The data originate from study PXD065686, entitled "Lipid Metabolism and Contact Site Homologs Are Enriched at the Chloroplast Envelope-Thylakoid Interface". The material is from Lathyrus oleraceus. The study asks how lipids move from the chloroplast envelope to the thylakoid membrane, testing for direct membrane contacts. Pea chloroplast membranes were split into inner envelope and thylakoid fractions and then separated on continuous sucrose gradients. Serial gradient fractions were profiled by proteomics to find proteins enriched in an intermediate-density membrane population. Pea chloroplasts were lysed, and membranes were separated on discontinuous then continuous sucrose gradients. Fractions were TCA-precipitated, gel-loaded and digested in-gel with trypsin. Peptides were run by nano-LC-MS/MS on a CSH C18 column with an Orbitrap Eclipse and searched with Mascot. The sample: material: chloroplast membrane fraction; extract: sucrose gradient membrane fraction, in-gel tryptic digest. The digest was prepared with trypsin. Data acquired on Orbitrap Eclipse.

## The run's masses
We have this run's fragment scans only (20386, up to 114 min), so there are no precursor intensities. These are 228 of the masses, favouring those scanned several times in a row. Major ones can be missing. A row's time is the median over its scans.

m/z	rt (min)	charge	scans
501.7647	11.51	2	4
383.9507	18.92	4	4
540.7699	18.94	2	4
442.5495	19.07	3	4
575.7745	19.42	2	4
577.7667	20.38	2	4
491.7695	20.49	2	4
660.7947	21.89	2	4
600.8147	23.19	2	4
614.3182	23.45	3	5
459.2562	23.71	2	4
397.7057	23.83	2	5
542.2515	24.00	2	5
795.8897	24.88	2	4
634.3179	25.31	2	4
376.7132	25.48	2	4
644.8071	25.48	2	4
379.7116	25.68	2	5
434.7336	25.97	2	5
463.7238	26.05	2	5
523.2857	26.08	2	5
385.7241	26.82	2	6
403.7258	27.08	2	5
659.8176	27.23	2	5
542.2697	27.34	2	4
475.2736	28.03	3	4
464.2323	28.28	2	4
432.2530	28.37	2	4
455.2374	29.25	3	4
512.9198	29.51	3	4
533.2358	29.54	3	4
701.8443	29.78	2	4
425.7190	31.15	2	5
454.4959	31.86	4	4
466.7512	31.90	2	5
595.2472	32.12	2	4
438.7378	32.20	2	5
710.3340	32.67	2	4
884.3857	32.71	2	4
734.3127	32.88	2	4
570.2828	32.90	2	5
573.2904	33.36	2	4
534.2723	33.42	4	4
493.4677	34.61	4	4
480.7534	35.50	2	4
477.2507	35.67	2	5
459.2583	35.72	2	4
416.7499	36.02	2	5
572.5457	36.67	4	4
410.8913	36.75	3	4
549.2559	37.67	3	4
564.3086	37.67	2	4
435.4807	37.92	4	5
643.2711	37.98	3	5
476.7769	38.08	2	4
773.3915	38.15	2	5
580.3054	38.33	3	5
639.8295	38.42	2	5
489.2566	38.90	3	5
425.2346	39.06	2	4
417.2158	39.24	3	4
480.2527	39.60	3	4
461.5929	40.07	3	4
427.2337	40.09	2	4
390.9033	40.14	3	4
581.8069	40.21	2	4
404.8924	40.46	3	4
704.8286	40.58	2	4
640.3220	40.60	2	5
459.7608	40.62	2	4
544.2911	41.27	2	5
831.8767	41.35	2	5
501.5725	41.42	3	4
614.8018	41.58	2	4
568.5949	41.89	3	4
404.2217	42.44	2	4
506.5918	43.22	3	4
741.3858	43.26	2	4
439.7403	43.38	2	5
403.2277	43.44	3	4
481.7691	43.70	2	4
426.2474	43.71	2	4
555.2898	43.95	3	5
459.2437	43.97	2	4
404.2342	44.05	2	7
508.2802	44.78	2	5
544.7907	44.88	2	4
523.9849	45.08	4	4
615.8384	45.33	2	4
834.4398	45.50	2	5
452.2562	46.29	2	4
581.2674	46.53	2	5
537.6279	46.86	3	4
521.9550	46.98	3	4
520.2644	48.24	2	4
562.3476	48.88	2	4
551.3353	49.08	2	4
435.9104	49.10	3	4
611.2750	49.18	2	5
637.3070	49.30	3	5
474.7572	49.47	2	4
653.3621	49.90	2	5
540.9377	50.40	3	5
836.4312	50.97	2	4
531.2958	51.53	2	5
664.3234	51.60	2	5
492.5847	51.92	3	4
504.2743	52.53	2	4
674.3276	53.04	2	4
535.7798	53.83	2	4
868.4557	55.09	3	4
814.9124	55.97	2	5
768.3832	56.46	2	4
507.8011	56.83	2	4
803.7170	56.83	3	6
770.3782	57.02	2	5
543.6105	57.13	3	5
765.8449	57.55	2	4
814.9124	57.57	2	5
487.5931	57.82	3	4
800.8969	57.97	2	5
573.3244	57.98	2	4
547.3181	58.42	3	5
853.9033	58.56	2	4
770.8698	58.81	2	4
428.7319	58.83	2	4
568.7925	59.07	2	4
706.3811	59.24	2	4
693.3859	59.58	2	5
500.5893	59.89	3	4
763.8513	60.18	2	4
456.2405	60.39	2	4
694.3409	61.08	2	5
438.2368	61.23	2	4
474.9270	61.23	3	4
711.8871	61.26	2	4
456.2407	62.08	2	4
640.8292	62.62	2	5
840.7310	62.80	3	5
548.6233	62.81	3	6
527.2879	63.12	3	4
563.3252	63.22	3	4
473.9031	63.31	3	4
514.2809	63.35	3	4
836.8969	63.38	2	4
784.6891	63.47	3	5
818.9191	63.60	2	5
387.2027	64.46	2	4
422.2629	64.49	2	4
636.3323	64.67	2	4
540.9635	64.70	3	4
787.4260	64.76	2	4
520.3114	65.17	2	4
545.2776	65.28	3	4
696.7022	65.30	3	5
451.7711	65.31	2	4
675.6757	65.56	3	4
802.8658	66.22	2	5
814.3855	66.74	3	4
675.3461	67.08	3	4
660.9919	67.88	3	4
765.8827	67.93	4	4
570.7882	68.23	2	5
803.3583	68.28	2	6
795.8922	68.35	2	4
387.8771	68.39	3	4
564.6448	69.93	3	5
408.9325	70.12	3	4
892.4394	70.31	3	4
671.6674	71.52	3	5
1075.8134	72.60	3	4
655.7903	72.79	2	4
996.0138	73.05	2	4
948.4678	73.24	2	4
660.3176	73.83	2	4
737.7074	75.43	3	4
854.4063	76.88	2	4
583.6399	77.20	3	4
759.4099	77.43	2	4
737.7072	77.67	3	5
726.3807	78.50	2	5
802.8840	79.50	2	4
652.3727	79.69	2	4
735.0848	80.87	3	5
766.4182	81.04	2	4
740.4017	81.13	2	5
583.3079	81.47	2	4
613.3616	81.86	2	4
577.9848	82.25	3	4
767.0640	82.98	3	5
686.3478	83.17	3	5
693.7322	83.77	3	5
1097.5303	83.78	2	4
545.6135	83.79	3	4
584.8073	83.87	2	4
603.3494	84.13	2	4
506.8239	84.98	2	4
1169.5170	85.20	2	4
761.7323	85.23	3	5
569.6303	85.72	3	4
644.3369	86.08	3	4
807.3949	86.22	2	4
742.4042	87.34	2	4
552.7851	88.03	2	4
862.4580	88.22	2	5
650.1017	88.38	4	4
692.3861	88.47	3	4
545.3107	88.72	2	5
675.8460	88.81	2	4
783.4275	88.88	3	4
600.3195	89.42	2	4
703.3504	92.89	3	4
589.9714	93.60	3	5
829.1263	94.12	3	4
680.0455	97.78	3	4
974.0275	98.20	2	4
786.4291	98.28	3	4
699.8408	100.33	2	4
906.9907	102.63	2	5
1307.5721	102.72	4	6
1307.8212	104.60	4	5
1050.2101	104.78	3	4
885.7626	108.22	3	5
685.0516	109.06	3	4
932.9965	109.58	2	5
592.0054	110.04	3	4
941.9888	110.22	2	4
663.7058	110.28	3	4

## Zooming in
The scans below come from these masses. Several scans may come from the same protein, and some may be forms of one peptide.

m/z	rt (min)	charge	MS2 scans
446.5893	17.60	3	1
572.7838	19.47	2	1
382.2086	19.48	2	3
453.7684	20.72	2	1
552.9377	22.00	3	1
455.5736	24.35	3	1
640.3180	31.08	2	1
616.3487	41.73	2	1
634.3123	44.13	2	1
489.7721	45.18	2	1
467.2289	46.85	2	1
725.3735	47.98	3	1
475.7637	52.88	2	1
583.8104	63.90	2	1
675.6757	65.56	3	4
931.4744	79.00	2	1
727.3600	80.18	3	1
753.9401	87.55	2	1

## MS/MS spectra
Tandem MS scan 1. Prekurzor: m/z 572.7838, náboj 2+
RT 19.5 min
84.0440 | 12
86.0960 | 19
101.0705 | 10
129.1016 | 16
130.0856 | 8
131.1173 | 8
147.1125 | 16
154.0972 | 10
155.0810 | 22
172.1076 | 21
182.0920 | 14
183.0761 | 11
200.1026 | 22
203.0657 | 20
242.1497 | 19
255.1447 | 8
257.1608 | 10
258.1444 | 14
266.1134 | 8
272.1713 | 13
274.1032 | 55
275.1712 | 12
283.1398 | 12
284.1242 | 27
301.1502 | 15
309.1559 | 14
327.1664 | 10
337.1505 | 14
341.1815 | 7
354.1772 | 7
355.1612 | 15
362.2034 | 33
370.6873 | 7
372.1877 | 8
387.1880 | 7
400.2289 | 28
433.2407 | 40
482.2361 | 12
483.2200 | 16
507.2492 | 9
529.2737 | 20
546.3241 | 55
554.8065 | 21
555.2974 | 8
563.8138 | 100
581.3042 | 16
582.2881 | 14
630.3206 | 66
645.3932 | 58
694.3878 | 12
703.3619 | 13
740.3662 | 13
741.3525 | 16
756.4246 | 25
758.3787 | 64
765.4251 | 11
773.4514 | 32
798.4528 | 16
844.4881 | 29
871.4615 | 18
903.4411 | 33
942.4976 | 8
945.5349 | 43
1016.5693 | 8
Best hit: SDALQTEGAPR
Match probability: 99%
Ions assigned: y2 272.1713 | y4 400.2289 | y5 529.2737 | y6 630.3206 | y7 758.3787 | y8 871.4615 | y9 942.4976 | b2 203.0657 | b3 274.1032 | b4 387.1880 | y2-NH3 255.1447 | y7-H2O 740.3662 | y7-NH3 741.3525 | y7-H2O++ 370.6873 | internal EGAP 355.1612 | immonium E-H2O 84.0440 | immonium L/I 86.0960 | immonium Q 101.0705
Further peaks fit a co-eluting peptide: QATAQVLASQK (2+, m/z 572.82): y1 147.1125 | b2 200.1026 | y2 275.1712 | b3 301.1502 | y3 362.2034 | b4 372.1877 | y4 433.2407 | y5 546.3241 | y6 645.3932 | y7 773.4514 | y8 844.4881 | y9 945.5349 | y10 1016.5693

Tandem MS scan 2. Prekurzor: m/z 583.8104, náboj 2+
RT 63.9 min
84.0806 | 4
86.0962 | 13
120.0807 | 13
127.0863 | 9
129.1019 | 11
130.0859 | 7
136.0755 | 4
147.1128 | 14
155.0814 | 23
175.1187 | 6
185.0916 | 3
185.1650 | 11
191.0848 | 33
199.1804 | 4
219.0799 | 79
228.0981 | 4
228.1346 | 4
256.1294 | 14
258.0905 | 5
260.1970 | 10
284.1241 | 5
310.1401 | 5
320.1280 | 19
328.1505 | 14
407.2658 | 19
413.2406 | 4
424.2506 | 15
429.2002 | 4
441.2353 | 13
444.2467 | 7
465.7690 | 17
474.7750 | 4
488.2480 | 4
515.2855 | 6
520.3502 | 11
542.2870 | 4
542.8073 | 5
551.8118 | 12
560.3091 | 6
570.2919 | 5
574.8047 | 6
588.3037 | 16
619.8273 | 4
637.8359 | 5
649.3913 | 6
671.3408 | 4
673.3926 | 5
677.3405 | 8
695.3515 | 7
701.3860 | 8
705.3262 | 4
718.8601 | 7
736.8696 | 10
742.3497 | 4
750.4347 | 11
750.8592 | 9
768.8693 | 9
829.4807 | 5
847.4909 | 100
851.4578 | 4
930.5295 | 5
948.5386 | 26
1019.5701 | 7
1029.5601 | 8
Best hit: M[+15.9949]ATPTEIFLK
Match probability: 99%
Ions assigned: y1 147.1128 | y2 260.1970 | y3 407.2658 | y4 520.3502 | y5 649.3913 | y6 750.4347 | y7 847.4909 | y7++ 424.2506 | y8 948.5386 | y8++ 474.7750 | y9 1019.5701 | b2 219.0799 | b3 320.1280 | y1-H2O 129.1019 | y1-NH3 130.0859 | y7-H2O 829.4807 | y8-H2O 930.5295 | y8-H2O++ 465.7690 | b2-CH4SO 155.0814 | b3-CH4SO 256.1294 | b7-H2O 742.3497 | a2 191.0848 | parent-CH4SO++ 551.8118 | parent-H2O++ 574.8047 | internal PTE-H2O 310.1401 | internal PTE 328.1505 | internal TPTE 429.2002 | internal PTEI 441.2353 | internal PTEIF 588.3037 | internal PTEIFL 701.3860 | immonium K-NH3 84.0806 | immonium L/I 86.0962 | immonium F 120.0807

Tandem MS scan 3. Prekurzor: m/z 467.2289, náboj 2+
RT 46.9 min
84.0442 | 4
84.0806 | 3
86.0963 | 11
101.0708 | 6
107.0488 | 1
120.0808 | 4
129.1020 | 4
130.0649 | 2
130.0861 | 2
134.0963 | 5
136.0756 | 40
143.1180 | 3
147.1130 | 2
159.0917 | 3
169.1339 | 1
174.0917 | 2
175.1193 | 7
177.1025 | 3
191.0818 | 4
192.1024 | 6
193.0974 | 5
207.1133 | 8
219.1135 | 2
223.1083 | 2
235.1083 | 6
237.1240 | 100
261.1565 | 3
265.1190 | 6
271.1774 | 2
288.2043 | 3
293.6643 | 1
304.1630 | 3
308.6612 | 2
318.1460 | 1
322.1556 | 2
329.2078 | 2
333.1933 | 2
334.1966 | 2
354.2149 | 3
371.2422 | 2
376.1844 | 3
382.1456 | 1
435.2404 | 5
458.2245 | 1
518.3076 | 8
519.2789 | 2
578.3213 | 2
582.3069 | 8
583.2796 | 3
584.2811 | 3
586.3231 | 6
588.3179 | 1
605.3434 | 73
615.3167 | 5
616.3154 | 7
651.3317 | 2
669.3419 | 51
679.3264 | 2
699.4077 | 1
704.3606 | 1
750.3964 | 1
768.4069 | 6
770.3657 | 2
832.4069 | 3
Best hit: TYSFM[+15.9949]IR
Match probability: 99%
Ions assigned: y1 175.1193 | y2 288.2043 | y3 435.2404 | y4 582.3069 | y5 669.3419 | y6 832.4069 | b2 265.1190 | y2-NH3 271.1774 | y3-CH4SO 371.2422 | y4-CH4SO 518.3076 | y5-CH4SO 605.3434 | y5-H2O 651.3317 | y6-CH4SO 768.4069 | a2 237.1240 | parent-H2O++ 458.2245 | internal SF-CO 207.1133 | internal SF 235.1083 | internal SFM[+15.9949] 382.1456 | immonium L/I 86.0963 | immonium F 120.0808 | immonium Y 136.0756

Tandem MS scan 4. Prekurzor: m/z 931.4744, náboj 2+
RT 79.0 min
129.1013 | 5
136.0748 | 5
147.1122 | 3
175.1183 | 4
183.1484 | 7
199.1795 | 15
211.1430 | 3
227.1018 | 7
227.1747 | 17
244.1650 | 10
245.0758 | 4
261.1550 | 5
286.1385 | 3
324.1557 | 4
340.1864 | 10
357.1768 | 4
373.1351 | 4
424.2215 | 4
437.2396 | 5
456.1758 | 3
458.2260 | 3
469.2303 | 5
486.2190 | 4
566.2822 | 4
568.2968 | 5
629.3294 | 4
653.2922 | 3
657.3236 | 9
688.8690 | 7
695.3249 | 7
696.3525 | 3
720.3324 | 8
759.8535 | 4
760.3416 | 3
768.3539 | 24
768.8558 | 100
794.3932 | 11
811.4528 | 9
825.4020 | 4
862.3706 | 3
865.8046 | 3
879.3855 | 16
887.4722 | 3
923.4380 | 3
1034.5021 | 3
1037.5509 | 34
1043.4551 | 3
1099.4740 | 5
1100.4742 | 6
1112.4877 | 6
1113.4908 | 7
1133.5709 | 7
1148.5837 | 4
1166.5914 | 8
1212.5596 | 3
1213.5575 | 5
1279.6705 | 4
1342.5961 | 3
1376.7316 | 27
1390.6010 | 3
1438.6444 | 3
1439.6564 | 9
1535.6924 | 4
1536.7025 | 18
Best hit: AGLDEPIEPEPELEVPK
Match probability: 99%
Ions assigned: y1 147.1122 | y2 244.1650 | y7 811.4528 | y9 1037.5509 | y10 1166.5914 | y11 1279.6705 | y12 1376.7316 | y12++ 688.8690 | b4 357.1768 | b5 486.2190 | b7 696.3525 | b8 825.4020 | y1-H2O 129.1013 | y10-H2O 1148.5837 | a5 458.2260 | internal GLD 286.1385 | internal PEP 324.1557 | internal EPI 340.1864 | internal PIEP 437.2396 | internal EPIE 469.2303 | internal PIEPE 566.2822 | internal PELEV 568.2968 | internal PEPELE 695.3249

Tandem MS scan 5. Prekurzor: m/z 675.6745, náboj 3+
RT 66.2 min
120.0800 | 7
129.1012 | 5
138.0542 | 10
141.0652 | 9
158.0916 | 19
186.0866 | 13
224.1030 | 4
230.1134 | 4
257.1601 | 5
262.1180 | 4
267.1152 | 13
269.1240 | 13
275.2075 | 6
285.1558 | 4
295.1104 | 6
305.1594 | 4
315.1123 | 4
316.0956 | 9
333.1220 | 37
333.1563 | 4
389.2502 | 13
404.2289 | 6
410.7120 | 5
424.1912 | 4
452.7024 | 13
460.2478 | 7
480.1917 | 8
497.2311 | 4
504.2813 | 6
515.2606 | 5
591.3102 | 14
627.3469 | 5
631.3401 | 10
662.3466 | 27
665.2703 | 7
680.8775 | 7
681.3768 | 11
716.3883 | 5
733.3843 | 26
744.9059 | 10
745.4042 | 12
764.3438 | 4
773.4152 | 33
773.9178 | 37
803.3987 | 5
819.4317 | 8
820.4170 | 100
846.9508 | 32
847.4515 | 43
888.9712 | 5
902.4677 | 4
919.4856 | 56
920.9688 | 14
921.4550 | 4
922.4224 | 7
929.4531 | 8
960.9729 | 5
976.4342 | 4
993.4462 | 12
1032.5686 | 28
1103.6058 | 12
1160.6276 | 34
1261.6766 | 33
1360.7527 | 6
Best hit: NAM[+15.9949]FGGAVTGALVSAASNNKK isolated at M+1
Match probability: 85%
Ions assigned: y2 275.2075 | y3 389.2502 | y8 819.4317 | b2 186.0866 | b3 333.1220 | b4 480.1917 | b7 665.2703 | b8 764.3438 | b11 993.4462 | y1-H2O 129.1012 | b3-CH4SO 269.1240 | b3-H2O 315.1123 | b3-NH3 316.0956 | b11-CH4SO 929.4531 | a2 158.0916 | immonium F 120.0800

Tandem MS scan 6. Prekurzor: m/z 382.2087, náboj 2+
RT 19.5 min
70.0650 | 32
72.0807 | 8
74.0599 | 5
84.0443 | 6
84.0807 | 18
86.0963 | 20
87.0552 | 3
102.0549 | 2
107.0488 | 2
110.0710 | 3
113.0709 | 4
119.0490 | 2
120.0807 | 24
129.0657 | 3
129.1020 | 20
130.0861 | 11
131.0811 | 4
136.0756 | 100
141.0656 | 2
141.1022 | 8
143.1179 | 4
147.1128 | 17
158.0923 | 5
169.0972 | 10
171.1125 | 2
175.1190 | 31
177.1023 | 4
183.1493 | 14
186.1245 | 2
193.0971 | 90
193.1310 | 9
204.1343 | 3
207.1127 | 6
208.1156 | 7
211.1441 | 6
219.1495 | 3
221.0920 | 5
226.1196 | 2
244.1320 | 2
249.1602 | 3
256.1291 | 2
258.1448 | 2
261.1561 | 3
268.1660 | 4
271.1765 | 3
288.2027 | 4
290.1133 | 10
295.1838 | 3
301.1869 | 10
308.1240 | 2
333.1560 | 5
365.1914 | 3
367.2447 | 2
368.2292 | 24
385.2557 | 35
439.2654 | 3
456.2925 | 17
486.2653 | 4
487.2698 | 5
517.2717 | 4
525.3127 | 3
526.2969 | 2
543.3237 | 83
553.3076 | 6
Best hit: GYSAPIR
Match probability: 99%
Ions assigned: y1 175.1190 | y2 288.2027 | y3 385.2557 | y4 456.2925 | y5 543.3237 | b2 221.0920 | b3 308.1240 | y1-NH3 158.0923 | y2-NH3 271.1765 | y3-H2O 367.2447 | y3-NH3 368.2292 | y4-NH3 439.2654 | y5-H2O 525.3127 | y5-NH3 526.2969 | b3-H2O 290.1133 | a2 193.0971 | internal AP-CO 141.1022 | internal AP 169.0972 | internal PI-CO 183.1493 | internal PI 211.1441 | internal SAP 256.1291 | immonium P 70.0650 | immonium L/I 86.0963 | immonium Y 136.0756

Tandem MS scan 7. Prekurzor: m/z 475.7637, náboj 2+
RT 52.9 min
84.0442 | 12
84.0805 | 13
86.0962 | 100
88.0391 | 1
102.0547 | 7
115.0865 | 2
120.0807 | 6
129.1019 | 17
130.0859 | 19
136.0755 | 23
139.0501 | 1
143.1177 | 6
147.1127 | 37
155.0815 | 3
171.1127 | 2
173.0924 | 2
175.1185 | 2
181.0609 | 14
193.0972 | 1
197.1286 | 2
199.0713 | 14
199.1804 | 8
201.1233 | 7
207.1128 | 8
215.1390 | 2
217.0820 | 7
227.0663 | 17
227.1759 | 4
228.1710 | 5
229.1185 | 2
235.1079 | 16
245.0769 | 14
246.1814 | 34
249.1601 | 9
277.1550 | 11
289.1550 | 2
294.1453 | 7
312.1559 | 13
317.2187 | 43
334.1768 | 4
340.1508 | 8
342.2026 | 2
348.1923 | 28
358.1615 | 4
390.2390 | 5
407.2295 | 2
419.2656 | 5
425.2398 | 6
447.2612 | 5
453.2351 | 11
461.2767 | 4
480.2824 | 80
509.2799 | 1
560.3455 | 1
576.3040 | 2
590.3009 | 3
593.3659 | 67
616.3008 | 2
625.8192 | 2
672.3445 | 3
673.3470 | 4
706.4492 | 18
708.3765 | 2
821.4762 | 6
Best hit: EDILYAVK
Match probability: 99%
Ions assigned: y1 147.1127 | y2 246.1814 | y3 317.2187 | y4 480.2824 | y5 593.3659 | y6 706.4492 | y7 821.4762 | b2 245.0769 | b3 358.1615 | y1-H2O 129.1019 | y1-NH3 130.0859 | y2-H2O 228.1710 | b2-H2O 227.0663 | b3-H2O 340.1508 | b4-H2O 453.2351 | b5-H2O 616.3008 | a1 102.0547 | a2 217.0820 | internal AV-CO 143.1177 | internal AV 171.1127 | internal IL-CO 199.1804 | internal DI-CO 201.1233 | internal YA-CO 207.1128 | internal IL 227.1759 | internal DI 229.1185 | internal YA 235.1079 | internal LY-CO 249.1601 | internal LY 277.1550 | internal YAV 334.1768 | internal DIL 342.2026 | internal LYA 348.1923 | internal ILY 390.2390 | internal LYAV 447.2612 | internal ILYA 461.2767 | immonium E-H2O 84.0442 | immonium K-NH3 84.0805 | immonium L/I 86.0962 | immonium D 88.0391 | immonium Y 136.0755

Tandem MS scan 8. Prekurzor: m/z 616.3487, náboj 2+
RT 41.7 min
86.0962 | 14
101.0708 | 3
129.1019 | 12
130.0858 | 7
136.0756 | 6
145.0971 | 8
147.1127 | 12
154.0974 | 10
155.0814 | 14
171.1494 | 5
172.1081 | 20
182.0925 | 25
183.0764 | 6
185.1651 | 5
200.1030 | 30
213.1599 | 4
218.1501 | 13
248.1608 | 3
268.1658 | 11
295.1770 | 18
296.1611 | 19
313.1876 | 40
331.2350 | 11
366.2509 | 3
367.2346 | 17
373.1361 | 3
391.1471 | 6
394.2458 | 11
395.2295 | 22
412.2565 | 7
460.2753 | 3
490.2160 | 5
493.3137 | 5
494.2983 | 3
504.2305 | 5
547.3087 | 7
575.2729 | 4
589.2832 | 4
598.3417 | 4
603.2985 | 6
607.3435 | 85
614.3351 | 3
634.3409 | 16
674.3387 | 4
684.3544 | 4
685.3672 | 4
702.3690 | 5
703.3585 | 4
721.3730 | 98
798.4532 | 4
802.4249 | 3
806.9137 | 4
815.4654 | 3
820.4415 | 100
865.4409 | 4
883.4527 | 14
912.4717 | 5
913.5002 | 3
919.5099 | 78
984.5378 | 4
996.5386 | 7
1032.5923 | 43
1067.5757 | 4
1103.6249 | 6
Best hit: QAIVVSSSEIAK
Match probability: 99%
Ions assigned: y1 147.1127 | y2 218.1501 | y3 331.2350 | y4 460.2753 | y5 547.3087 | y6 634.3409 | y7 721.3730 | y8 820.4415 | y9 919.5099 | y10 1032.5923 | y11 1103.6249 | b2 200.1030 | b3 313.1876 | b4 412.2565 | y1-H2O 129.1019 | y1-NH3 130.0858 | y7-H2O 703.3585 | y8-H2O 802.4249 | b2-H2O 182.0925 | b2-NH3 183.0764 | b3-H2O 295.1770 | b3-NH3 296.1611 | b4-H2O 394.2458 | b4-NH3 395.2295 | b5-H2O 493.3137 | b5-NH3 494.2983 | b9-H2O 883.4527 | b10-H2O 996.5386 | b11-H2O 1067.5757 | a1 101.0708 | a2 172.1081 | parent-H2O++ 607.3435 | internal IV-CO 185.1651 | internal IV 213.1599 | internal SSSE 391.1471 | immonium L/I 86.0962

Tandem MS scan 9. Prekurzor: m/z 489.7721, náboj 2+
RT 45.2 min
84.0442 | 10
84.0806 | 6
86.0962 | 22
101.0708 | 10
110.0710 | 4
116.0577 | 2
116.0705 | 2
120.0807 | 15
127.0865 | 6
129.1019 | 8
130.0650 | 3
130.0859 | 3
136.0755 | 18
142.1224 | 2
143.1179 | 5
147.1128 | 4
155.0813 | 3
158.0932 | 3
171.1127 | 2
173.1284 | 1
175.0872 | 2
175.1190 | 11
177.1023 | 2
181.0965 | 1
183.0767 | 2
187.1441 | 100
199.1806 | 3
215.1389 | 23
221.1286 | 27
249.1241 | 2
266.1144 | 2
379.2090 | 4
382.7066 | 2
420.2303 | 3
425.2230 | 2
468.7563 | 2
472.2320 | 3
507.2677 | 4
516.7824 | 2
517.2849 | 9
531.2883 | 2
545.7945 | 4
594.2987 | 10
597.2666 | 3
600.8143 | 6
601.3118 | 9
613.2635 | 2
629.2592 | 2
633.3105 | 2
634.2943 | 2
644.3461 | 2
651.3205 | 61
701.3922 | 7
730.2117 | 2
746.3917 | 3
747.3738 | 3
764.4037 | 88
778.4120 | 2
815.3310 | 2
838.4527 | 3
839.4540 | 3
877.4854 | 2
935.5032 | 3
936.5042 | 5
Best hit: TLLGSQGFR
Match probability: 99%
Ions assigned: y1 175.1190 | y3 379.2090 | y4 507.2677 | y5 594.2987 | y6 651.3205 | y7 764.4037 | y7++ 382.7066 | y8 877.4854 | b2 215.1389 | y1-NH3 158.0932 | y6-H2O 633.3105 | y6-NH3 634.2943 | y7-H2O 746.3917 | y7-NH3 747.3738 | a2 187.1441 | internal LG-CO 143.1179 | internal LG 171.1127 | immonium Q-NH3 84.0442 | immonium L/I 86.0962 | immonium Q 101.0708 | immonium F 120.0807
Further peaks fit a co-eluting peptide: TFQGPPHGIQVER (3+, m/z 489.26): b2 249.1241 | y4 531.2883 | y6 701.3922 | y7 838.4527 | y8 935.5032

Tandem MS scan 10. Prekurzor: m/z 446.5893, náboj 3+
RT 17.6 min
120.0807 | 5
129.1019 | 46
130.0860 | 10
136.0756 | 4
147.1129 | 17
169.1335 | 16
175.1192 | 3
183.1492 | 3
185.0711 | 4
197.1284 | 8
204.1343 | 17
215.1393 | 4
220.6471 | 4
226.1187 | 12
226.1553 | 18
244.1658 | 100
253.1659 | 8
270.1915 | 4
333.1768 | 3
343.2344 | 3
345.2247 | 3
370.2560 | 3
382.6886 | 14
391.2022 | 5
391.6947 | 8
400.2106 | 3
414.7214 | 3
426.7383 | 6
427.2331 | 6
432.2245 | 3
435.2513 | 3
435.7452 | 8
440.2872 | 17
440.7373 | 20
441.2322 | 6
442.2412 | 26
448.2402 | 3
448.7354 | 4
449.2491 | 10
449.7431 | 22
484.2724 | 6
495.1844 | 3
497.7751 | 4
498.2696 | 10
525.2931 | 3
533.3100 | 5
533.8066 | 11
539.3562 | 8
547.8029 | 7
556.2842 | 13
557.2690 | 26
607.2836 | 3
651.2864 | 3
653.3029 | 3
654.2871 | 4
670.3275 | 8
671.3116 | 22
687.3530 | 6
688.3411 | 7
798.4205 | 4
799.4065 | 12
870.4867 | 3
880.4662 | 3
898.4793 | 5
Best hit: LYYEGRIVVPK isolated at M+1
Match probability: 75%
Ions assigned: y1 147.1129 | y2 244.1658 | y3 343.2344 | b6++ 391.6947 | b7++ 448.2402 | b8++ 497.7751 | y1-H2O 129.1019 | y1-NH3 130.0860 | y2-H2O 226.1553 | b6-H2O++ 382.6886 | immonium Y 136.0756

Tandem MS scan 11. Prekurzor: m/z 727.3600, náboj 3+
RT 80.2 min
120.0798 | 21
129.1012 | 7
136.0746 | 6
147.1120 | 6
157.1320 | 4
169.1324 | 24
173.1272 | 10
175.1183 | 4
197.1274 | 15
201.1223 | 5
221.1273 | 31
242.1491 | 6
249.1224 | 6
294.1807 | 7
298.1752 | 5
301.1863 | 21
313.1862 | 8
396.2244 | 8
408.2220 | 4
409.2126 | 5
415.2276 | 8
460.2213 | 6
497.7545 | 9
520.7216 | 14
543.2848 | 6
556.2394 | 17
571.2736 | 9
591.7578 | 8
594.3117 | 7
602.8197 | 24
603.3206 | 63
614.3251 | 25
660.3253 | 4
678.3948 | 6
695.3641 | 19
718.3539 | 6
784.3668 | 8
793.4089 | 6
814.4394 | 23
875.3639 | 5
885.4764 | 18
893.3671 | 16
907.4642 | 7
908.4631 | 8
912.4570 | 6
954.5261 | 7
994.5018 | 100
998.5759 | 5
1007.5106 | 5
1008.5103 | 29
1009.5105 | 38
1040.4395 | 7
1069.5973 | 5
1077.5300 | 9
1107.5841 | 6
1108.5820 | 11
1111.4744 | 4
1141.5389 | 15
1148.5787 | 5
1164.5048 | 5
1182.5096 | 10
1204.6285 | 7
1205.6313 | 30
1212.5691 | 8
Best hit: TATNM[+15.9949]TEQFAALASIAQNPGK
Match probability: 99%
Ions assigned: y1 147.1120 | y3 301.1863 | y4 415.2276 | y5 543.2848 | y6 614.3251 | y8 814.4394 | y9 885.4764 | y10 998.5759 | y11 1069.5973 | b8 893.3671 | b9 1040.4395 | b10 1111.4744 | b11 1182.5096 | y1-H2O 129.1012 | b8-H2O 875.3639 | b11-H2O 1164.5048 | internal IAQ 313.1862 | immonium F 120.0798

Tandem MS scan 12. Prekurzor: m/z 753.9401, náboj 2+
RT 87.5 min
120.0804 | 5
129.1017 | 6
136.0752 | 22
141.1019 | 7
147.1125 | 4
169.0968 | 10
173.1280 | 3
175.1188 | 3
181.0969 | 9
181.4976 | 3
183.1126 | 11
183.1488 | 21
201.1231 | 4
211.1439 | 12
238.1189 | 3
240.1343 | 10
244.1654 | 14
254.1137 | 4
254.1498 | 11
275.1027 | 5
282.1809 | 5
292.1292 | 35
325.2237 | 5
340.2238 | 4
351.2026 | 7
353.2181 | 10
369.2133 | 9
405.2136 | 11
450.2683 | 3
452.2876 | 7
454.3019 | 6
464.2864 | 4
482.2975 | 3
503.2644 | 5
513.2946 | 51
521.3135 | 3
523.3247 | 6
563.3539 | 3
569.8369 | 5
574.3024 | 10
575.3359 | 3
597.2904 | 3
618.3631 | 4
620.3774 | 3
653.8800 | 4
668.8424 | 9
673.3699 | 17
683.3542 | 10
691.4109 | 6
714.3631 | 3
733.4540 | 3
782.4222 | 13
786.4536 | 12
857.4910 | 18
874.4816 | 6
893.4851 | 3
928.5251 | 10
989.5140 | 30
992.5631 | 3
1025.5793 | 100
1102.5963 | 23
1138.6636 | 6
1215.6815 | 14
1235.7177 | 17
Best hit: LSAPLPAAIVAC[+57.0215]VPK
Match probability: 99%
Ions assigned: y1 147.1125 | y2 244.1654 | y4 503.2644 | y5 574.3024 | y6 673.3699 | y7 786.4536 | y8 857.4910 | y9 928.5251 | y10 1025.5793 | y10++ 513.2946 | y11 1138.6636 | y11++ 569.8369 | y12 1235.7177 | y12++ 618.3631 | y13++ 653.8800 | b2 201.1231 | b4 369.2133 | b5 482.2975 | y1-H2O 129.1017 | y3-H2O 325.2237 | b2-H2O 183.1126 | b3-H2O 254.1498 | b4-H2O 351.2026 | b5-H2O 464.2864 | a2 173.1280 | a5 454.3019 | internal AP-CO 141.1019 | internal AP 169.0968 | internal PL-CO 183.1488 | internal PL 211.1439 | internal PAA 240.1343 | internal APL 282.1809 | internal LPAA 353.2181 | internal PLPAA 450.2683 | internal PAAIV 452.2876 | internal PAAIVA 523.3247 | internal PLPAAI 563.3539

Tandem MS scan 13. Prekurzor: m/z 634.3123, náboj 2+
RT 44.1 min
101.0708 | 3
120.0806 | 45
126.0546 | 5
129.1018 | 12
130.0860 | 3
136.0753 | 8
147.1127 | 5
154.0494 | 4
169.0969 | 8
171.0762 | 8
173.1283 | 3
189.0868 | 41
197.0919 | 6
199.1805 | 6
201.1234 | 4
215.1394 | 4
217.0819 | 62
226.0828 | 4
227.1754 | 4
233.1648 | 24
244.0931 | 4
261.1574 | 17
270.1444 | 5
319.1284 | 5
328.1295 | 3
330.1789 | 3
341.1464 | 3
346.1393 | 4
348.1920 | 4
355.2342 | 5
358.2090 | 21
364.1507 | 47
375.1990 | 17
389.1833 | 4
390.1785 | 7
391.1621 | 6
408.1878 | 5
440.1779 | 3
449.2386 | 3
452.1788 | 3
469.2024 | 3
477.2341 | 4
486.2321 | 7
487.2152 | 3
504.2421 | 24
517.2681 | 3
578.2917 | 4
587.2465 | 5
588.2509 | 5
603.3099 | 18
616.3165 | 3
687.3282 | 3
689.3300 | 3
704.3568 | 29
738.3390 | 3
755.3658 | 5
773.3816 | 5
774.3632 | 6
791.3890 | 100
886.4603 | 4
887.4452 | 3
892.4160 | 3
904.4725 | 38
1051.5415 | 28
Best hit: SEFLSTVENNK
Match probability: 99%
Ions assigned: y1 147.1127 | y2 261.1574 | y3 375.1990 | y4 504.2421 | y5 603.3099 | y6 704.3568 | y7 791.3890 | y8 904.4725 | y9 1051.5415 | b2 217.0819 | b3 364.1507 | b4 477.2341 | y1-H2O 129.1018 | y1-NH3 130.0860 | y4-H2O 486.2321 | y4-NH3 487.2152 | y6-NH3 687.3282 | y7-H2O 773.3816 | y7-NH3 774.3632 | y8-H2O 886.4603 | y8-NH3 887.4452 | y9-H2O++ 517.2681 | b3-H2O 346.1393 | a2 189.0868 | a4 449.2386 | internal LS-CO 173.1283 | internal LS 201.1234 | internal EN-H2O 226.0828 | internal EN 244.0931 | internal FLS-H2O 330.1789 | internal FLS 348.1920 | immonium F 120.0806

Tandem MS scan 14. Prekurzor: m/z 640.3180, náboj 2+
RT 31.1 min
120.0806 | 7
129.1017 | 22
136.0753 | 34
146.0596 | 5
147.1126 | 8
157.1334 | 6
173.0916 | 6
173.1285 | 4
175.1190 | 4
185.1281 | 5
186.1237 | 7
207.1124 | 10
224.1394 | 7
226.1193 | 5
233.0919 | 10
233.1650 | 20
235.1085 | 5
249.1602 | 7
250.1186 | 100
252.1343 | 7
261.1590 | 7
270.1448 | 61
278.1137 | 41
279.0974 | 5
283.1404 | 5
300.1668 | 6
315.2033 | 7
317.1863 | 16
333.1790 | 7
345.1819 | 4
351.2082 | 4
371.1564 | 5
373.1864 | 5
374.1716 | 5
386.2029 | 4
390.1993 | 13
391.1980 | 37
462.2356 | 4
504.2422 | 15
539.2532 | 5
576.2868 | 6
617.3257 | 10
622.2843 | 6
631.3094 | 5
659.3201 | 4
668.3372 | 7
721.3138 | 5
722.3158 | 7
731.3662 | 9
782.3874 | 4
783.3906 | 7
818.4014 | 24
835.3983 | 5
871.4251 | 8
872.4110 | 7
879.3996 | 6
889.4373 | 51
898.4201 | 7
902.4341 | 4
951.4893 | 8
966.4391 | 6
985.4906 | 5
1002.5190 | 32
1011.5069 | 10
Best hit: NYIASNLNGKGE
Match probability: 99%
Ions assigned: y3 333.1790 | y4 390.1993 | y5 504.2422 | y6 617.3257 | y7 731.3662 | y8 818.4014 | y9 889.4373 | y10 1002.5190 | b2 278.1137 | b3 391.1980 | b4 462.2356 | y9-H2O 871.4251 | y10-NH3 985.4906 | b3-H2O 373.1864 | b3-NH3 374.1716 | a2 250.1186 | parent-H2O++ 631.3094 | internal IA-CO 157.1334 | internal IA 185.1281 | internal GK 186.1237 | internal NGK 300.1668 | internal IASN 386.2029 | immonium Y 136.0753

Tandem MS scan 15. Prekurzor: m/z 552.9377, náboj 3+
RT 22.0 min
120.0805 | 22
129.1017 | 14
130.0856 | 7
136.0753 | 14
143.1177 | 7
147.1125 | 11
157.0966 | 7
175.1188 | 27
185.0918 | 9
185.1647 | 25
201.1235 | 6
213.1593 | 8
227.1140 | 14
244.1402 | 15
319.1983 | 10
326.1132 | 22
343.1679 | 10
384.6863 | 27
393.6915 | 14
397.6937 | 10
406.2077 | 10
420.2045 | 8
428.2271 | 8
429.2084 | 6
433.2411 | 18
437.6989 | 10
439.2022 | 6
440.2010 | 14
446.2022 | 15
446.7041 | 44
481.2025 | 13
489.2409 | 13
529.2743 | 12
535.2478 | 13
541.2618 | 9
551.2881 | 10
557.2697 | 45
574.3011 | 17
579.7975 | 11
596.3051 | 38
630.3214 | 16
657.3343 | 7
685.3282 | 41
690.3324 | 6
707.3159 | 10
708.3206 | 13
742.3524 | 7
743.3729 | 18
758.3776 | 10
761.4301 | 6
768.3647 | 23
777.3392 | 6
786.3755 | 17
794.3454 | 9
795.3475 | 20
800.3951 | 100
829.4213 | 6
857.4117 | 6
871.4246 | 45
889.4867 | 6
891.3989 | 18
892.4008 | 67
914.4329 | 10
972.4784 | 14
Best hit: SRPSEQTAGFYNTAK
Match probability: 99%
Ions assigned: y1 147.1125 | y3 319.1983 | y4 433.2411 | y5 596.3051 | y6 743.3729 | y7 800.3951 | y8 871.4246 | y9 972.4784 | b2 244.1402 | b4 428.2271 | b5 557.2697 | b6 685.3282 | b6++ 343.1679 | b7 786.3755 | b7++ 393.6915 | b8 857.4117 | b8++ 429.2084 | b9 914.4329 | y1-H2O 129.1017 | y1-NH3 130.0856 | y2-NH3 201.1235 | b2-NH3 227.1140 | b7-H2O 768.3647 | b7-H2O++ 384.6863 | b8-H2O++ 420.2045 | a5 529.2743 | a6 657.3343 | a7 758.3776 | a8 829.4213 | internal PS-CO 157.0966 | internal PS 185.0918 | immonium F 120.0805 | immonium Y 136.0753

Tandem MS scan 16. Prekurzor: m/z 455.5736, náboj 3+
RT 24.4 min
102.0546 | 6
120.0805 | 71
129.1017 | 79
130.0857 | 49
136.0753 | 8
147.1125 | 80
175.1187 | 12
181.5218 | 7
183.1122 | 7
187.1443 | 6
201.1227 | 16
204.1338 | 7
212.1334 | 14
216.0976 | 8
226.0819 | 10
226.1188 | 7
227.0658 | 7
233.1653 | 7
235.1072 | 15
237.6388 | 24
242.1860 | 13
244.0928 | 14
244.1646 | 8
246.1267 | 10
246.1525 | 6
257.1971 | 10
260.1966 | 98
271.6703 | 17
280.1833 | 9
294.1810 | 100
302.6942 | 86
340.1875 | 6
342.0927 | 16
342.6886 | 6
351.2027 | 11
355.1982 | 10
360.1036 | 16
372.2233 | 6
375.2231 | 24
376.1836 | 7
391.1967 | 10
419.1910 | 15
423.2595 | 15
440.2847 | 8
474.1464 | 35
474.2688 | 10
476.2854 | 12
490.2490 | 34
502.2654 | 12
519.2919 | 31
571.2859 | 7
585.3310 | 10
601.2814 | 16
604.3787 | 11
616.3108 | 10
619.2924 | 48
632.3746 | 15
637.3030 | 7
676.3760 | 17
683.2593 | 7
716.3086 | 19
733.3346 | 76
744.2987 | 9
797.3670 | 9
Best hit: KKDFINEDDIK
Match probability: 99%
Ions assigned: y1 147.1125 | y2 260.1966 | y3 375.2231 | y4 490.2490 | y5 619.2924 | y6 733.3346 | b2 257.1971 | b2++ 129.1017 | b3 372.2233 | b4 519.2919 | b5 632.3746 | y1-NH3 130.0857 | y2-H2O 242.1860 | y5-H2O 601.2814 | y6-NH3 716.3086 | b3-NH3 355.1982 | b4-NH3 502.2654 | a5 604.3787 | internal NE-CO 216.0976 | internal NE-H2O 226.0819 | internal NE 244.0928 | internal EDD-H2O 342.0927 | internal EDD 360.1036 | internal DFI 376.1836 | internal KDF 391.1967 | internal NEDD 474.1464 | immonium E 102.0546 | immonium F 120.0805

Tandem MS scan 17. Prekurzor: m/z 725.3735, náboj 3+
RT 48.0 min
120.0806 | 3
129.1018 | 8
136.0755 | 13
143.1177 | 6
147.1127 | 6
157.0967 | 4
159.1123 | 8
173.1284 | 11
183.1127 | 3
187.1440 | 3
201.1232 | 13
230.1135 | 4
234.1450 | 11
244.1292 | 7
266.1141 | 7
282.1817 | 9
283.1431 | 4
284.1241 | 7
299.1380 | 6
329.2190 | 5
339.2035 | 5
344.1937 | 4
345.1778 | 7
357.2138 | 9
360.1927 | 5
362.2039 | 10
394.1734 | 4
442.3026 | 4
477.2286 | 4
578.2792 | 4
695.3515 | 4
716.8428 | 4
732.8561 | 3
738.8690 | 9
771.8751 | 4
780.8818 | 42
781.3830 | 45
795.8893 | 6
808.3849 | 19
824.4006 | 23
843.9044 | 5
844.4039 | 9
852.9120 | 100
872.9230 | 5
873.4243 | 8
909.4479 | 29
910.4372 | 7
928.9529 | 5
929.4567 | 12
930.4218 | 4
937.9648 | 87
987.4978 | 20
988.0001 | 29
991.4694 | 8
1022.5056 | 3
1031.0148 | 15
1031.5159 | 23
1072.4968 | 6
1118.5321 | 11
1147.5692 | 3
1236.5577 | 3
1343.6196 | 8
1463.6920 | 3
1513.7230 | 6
Best hit: LSVGLGGNSIERPTNTTDQSK
Match probability: 99%
Ions assigned: y1 147.1127 | y2 234.1450 | y3 362.2039 | y4 477.2286 | y5 578.2792 | y9 991.4694 | y10 1147.5692 | y12++ 695.3515 | y13++ 738.8690 | y14++ 795.8893 | y15++ 824.4006 | y16++ 852.9120 | y17++ 909.4479 | y18++ 937.9648 | y19++ 987.4978 | y20++ 1031.0148 | b2 201.1232 | b4 357.2138 | y1-H2O 129.1018 | y3-H2O 344.1937 | y3-NH3 345.1778 | y4-H2O++ 230.1135 | y16-H2O++ 843.9044 | y16-NH3++ 844.4039 | y18-H2O++ 928.9529 | y18-NH3++ 929.4567 | y20-NH3++ 1022.5056 | b2-H2O 183.1127 | b3-H2O 282.1817 | b4-H2O 339.2035 | a2 173.1284 | a4 329.2190 | internal VG 157.0967 | internal SVG 244.1292 | y19++ isotope 988.0001 | y20++ isotope 1031.5159

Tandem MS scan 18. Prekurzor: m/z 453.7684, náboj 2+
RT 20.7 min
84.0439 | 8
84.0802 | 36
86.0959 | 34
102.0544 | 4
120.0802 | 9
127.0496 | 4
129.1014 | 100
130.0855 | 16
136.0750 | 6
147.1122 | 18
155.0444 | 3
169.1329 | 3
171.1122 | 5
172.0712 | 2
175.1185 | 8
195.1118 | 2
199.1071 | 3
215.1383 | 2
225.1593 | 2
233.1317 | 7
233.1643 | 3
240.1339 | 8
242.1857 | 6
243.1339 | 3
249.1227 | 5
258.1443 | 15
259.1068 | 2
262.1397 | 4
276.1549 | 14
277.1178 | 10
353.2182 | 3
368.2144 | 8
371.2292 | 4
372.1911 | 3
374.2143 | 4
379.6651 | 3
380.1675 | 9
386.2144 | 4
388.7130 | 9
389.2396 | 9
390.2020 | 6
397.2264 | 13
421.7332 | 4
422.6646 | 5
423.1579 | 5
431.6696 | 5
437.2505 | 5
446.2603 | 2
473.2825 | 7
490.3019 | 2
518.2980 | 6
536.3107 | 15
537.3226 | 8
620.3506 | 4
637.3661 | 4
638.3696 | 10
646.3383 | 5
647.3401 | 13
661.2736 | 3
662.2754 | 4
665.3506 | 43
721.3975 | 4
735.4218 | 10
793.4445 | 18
Best hit: LKEFIEK
Match probability: 99%
Ions assigned: y1 147.1122 | y2 276.1549 | y3 389.2396 | y4 536.3107 | y5 665.3506 | y6 793.4445 | y6++ 397.2264 | b2 242.1857 | b3 371.2292 | b4 518.2980 | y1-H2O 129.1014 | y1-NH3 130.0855 | y2-H2O 258.1443 | y5-H2O 647.3401 | y6-NH3++ 388.7130 | b2-NH3 225.1593 | b3-H2O 353.2182 | a4 490.3019 | internal IE-CO 215.1383 | internal IE 243.1339 | internal EF-CO 249.1227 | internal EF-H2O 259.1068 | internal EF 277.1178 | internal EFI-H2O 372.1911 | internal EFI 390.2020 | immonium E-H2O 84.0439 | immonium K-NH3 84.0802 | immonium L/I 86.0959 | immonium E 102.0544 | immonium F 120.0802

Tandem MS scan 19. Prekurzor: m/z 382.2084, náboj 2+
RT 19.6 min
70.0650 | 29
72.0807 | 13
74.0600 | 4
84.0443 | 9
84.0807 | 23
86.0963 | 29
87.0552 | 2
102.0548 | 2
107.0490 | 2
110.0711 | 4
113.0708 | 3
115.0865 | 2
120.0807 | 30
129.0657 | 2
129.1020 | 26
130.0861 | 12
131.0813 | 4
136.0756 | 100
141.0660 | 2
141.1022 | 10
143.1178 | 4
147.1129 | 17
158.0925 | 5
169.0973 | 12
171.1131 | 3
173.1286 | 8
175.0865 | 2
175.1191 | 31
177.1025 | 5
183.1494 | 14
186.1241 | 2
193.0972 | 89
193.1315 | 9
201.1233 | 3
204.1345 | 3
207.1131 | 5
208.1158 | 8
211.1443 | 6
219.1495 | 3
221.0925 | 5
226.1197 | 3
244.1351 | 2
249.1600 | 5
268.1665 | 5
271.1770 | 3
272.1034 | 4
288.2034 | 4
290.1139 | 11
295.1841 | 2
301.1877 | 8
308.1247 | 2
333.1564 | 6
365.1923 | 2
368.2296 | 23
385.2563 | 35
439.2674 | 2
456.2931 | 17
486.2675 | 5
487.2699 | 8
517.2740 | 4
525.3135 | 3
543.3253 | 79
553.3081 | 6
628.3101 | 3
The same precursor as scan 6 and at about the same time. The peaks in common include scan 6's b2, b3, y1, y2, y3, y4 and y5.
Best hit: GYSAPIR
Match probability: 99%
Ions assigned: y1 175.1191 | y2 288.2034 | y3 385.2563 | y4 456.2931 | y5 543.3253 | b2 221.0925 | b3 308.1247 | y1-NH3 158.0925 | y2-NH3 271.1770 | y3-NH3 368.2296 | y4-NH3 439.2674 | y5-H2O 525.3135 | b3-H2O 290.1139 | a2 193.0972 | internal AP-CO 141.1022 | internal AP 169.0973 | internal PI-CO 183.1494 | internal PI 211.1443 | immonium P 70.0650 | immonium L/I 86.0963 | immonium Y 136.0756

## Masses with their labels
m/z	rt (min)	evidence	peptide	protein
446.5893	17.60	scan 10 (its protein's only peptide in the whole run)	LYYEGRIVVPK isolated at M+1 (uncertain)	Chromo domain-containing protein (A0A9D4ZY73), if the peptide is right (rests on one peptide)
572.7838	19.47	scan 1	SDALQTEGAPR	SPP
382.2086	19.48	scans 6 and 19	GYSAPIR	Puromycin-sensitive aminopeptidase (A0A9D4ZV57)
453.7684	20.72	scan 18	LKEFIEK	SIR
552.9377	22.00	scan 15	SRPSEQTAGFYNTAK	Beta-amylase (A0A9D5GZU6)
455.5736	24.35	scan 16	KKDFINEDDIK	Cytochrome P450 (A0A9D4VZ97)
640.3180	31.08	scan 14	NYIASNLNGKGE	SIR
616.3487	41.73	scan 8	QAIVVSSSEIAK	Cytochrome P450 (A0A9D4VZ97)
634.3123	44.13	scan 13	SEFLSTVENNK	Puromycin-sensitive aminopeptidase (A0A9D4ZV57)
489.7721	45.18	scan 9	TLLGSQGFR	Puromycin-sensitive aminopeptidase (A0A9D4ZV57)
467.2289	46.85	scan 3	TYSFM[+15.9949]IR	SIR
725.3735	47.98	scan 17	LSVGLGGNSIERPTNTTDQSK	SPP
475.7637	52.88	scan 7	EDILYAVK	SIR
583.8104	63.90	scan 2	M[+15.9949]ATPTEIFLK	Puromycin-sensitive aminopeptidase (A0A9D4ZV57)
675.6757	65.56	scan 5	NAM[+15.9949]FGGAVTGALVSAASNNKK isolated at M+1	OEP16
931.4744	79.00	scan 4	AGLDEPIEPEPELEVPK	SPP
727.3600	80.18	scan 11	TATNM[+15.9949]TEQFAALASIAQNPGK	Puromycin-sensitive aminopeptidase (A0A9D4ZV57)
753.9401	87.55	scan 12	LSAPLPAAIVAC[+57.0215]VPK	SPP

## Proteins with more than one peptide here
- Scans 1, 4, 12 and 17: 4 peptides of Stromal processing peptidase, chloroplastic (SPP, Q40983). These scans cover residues 425-445, 664-678, 703-719 and 1042-1052 of its 1257 residues.
- Scans 2, 6, 9, 11, 13 and 19: 5 peptides of Puromycin-sensitive aminopeptidase (KIW84_070865, A0A9D4ZV57). These scans cover residues 95-104, 490-498, 645-651, 764-774 and 817-837 of its 981 residues.
- Scans 3, 7, 14 and 18: 4 peptides of Sulfite reductase [ferredoxin], chloroplastic (SIR, Q75NZ0). These scans cover residues 120-126, 343-350, 622-628 and 674-685 of its 685 residues.
- Scans 8 and 16: 2 peptides of Cytochrome P450 (KIW84_076379, A0A9D4VZ97). These scans cover residues 89-100 and 352-362 of its 517 residues.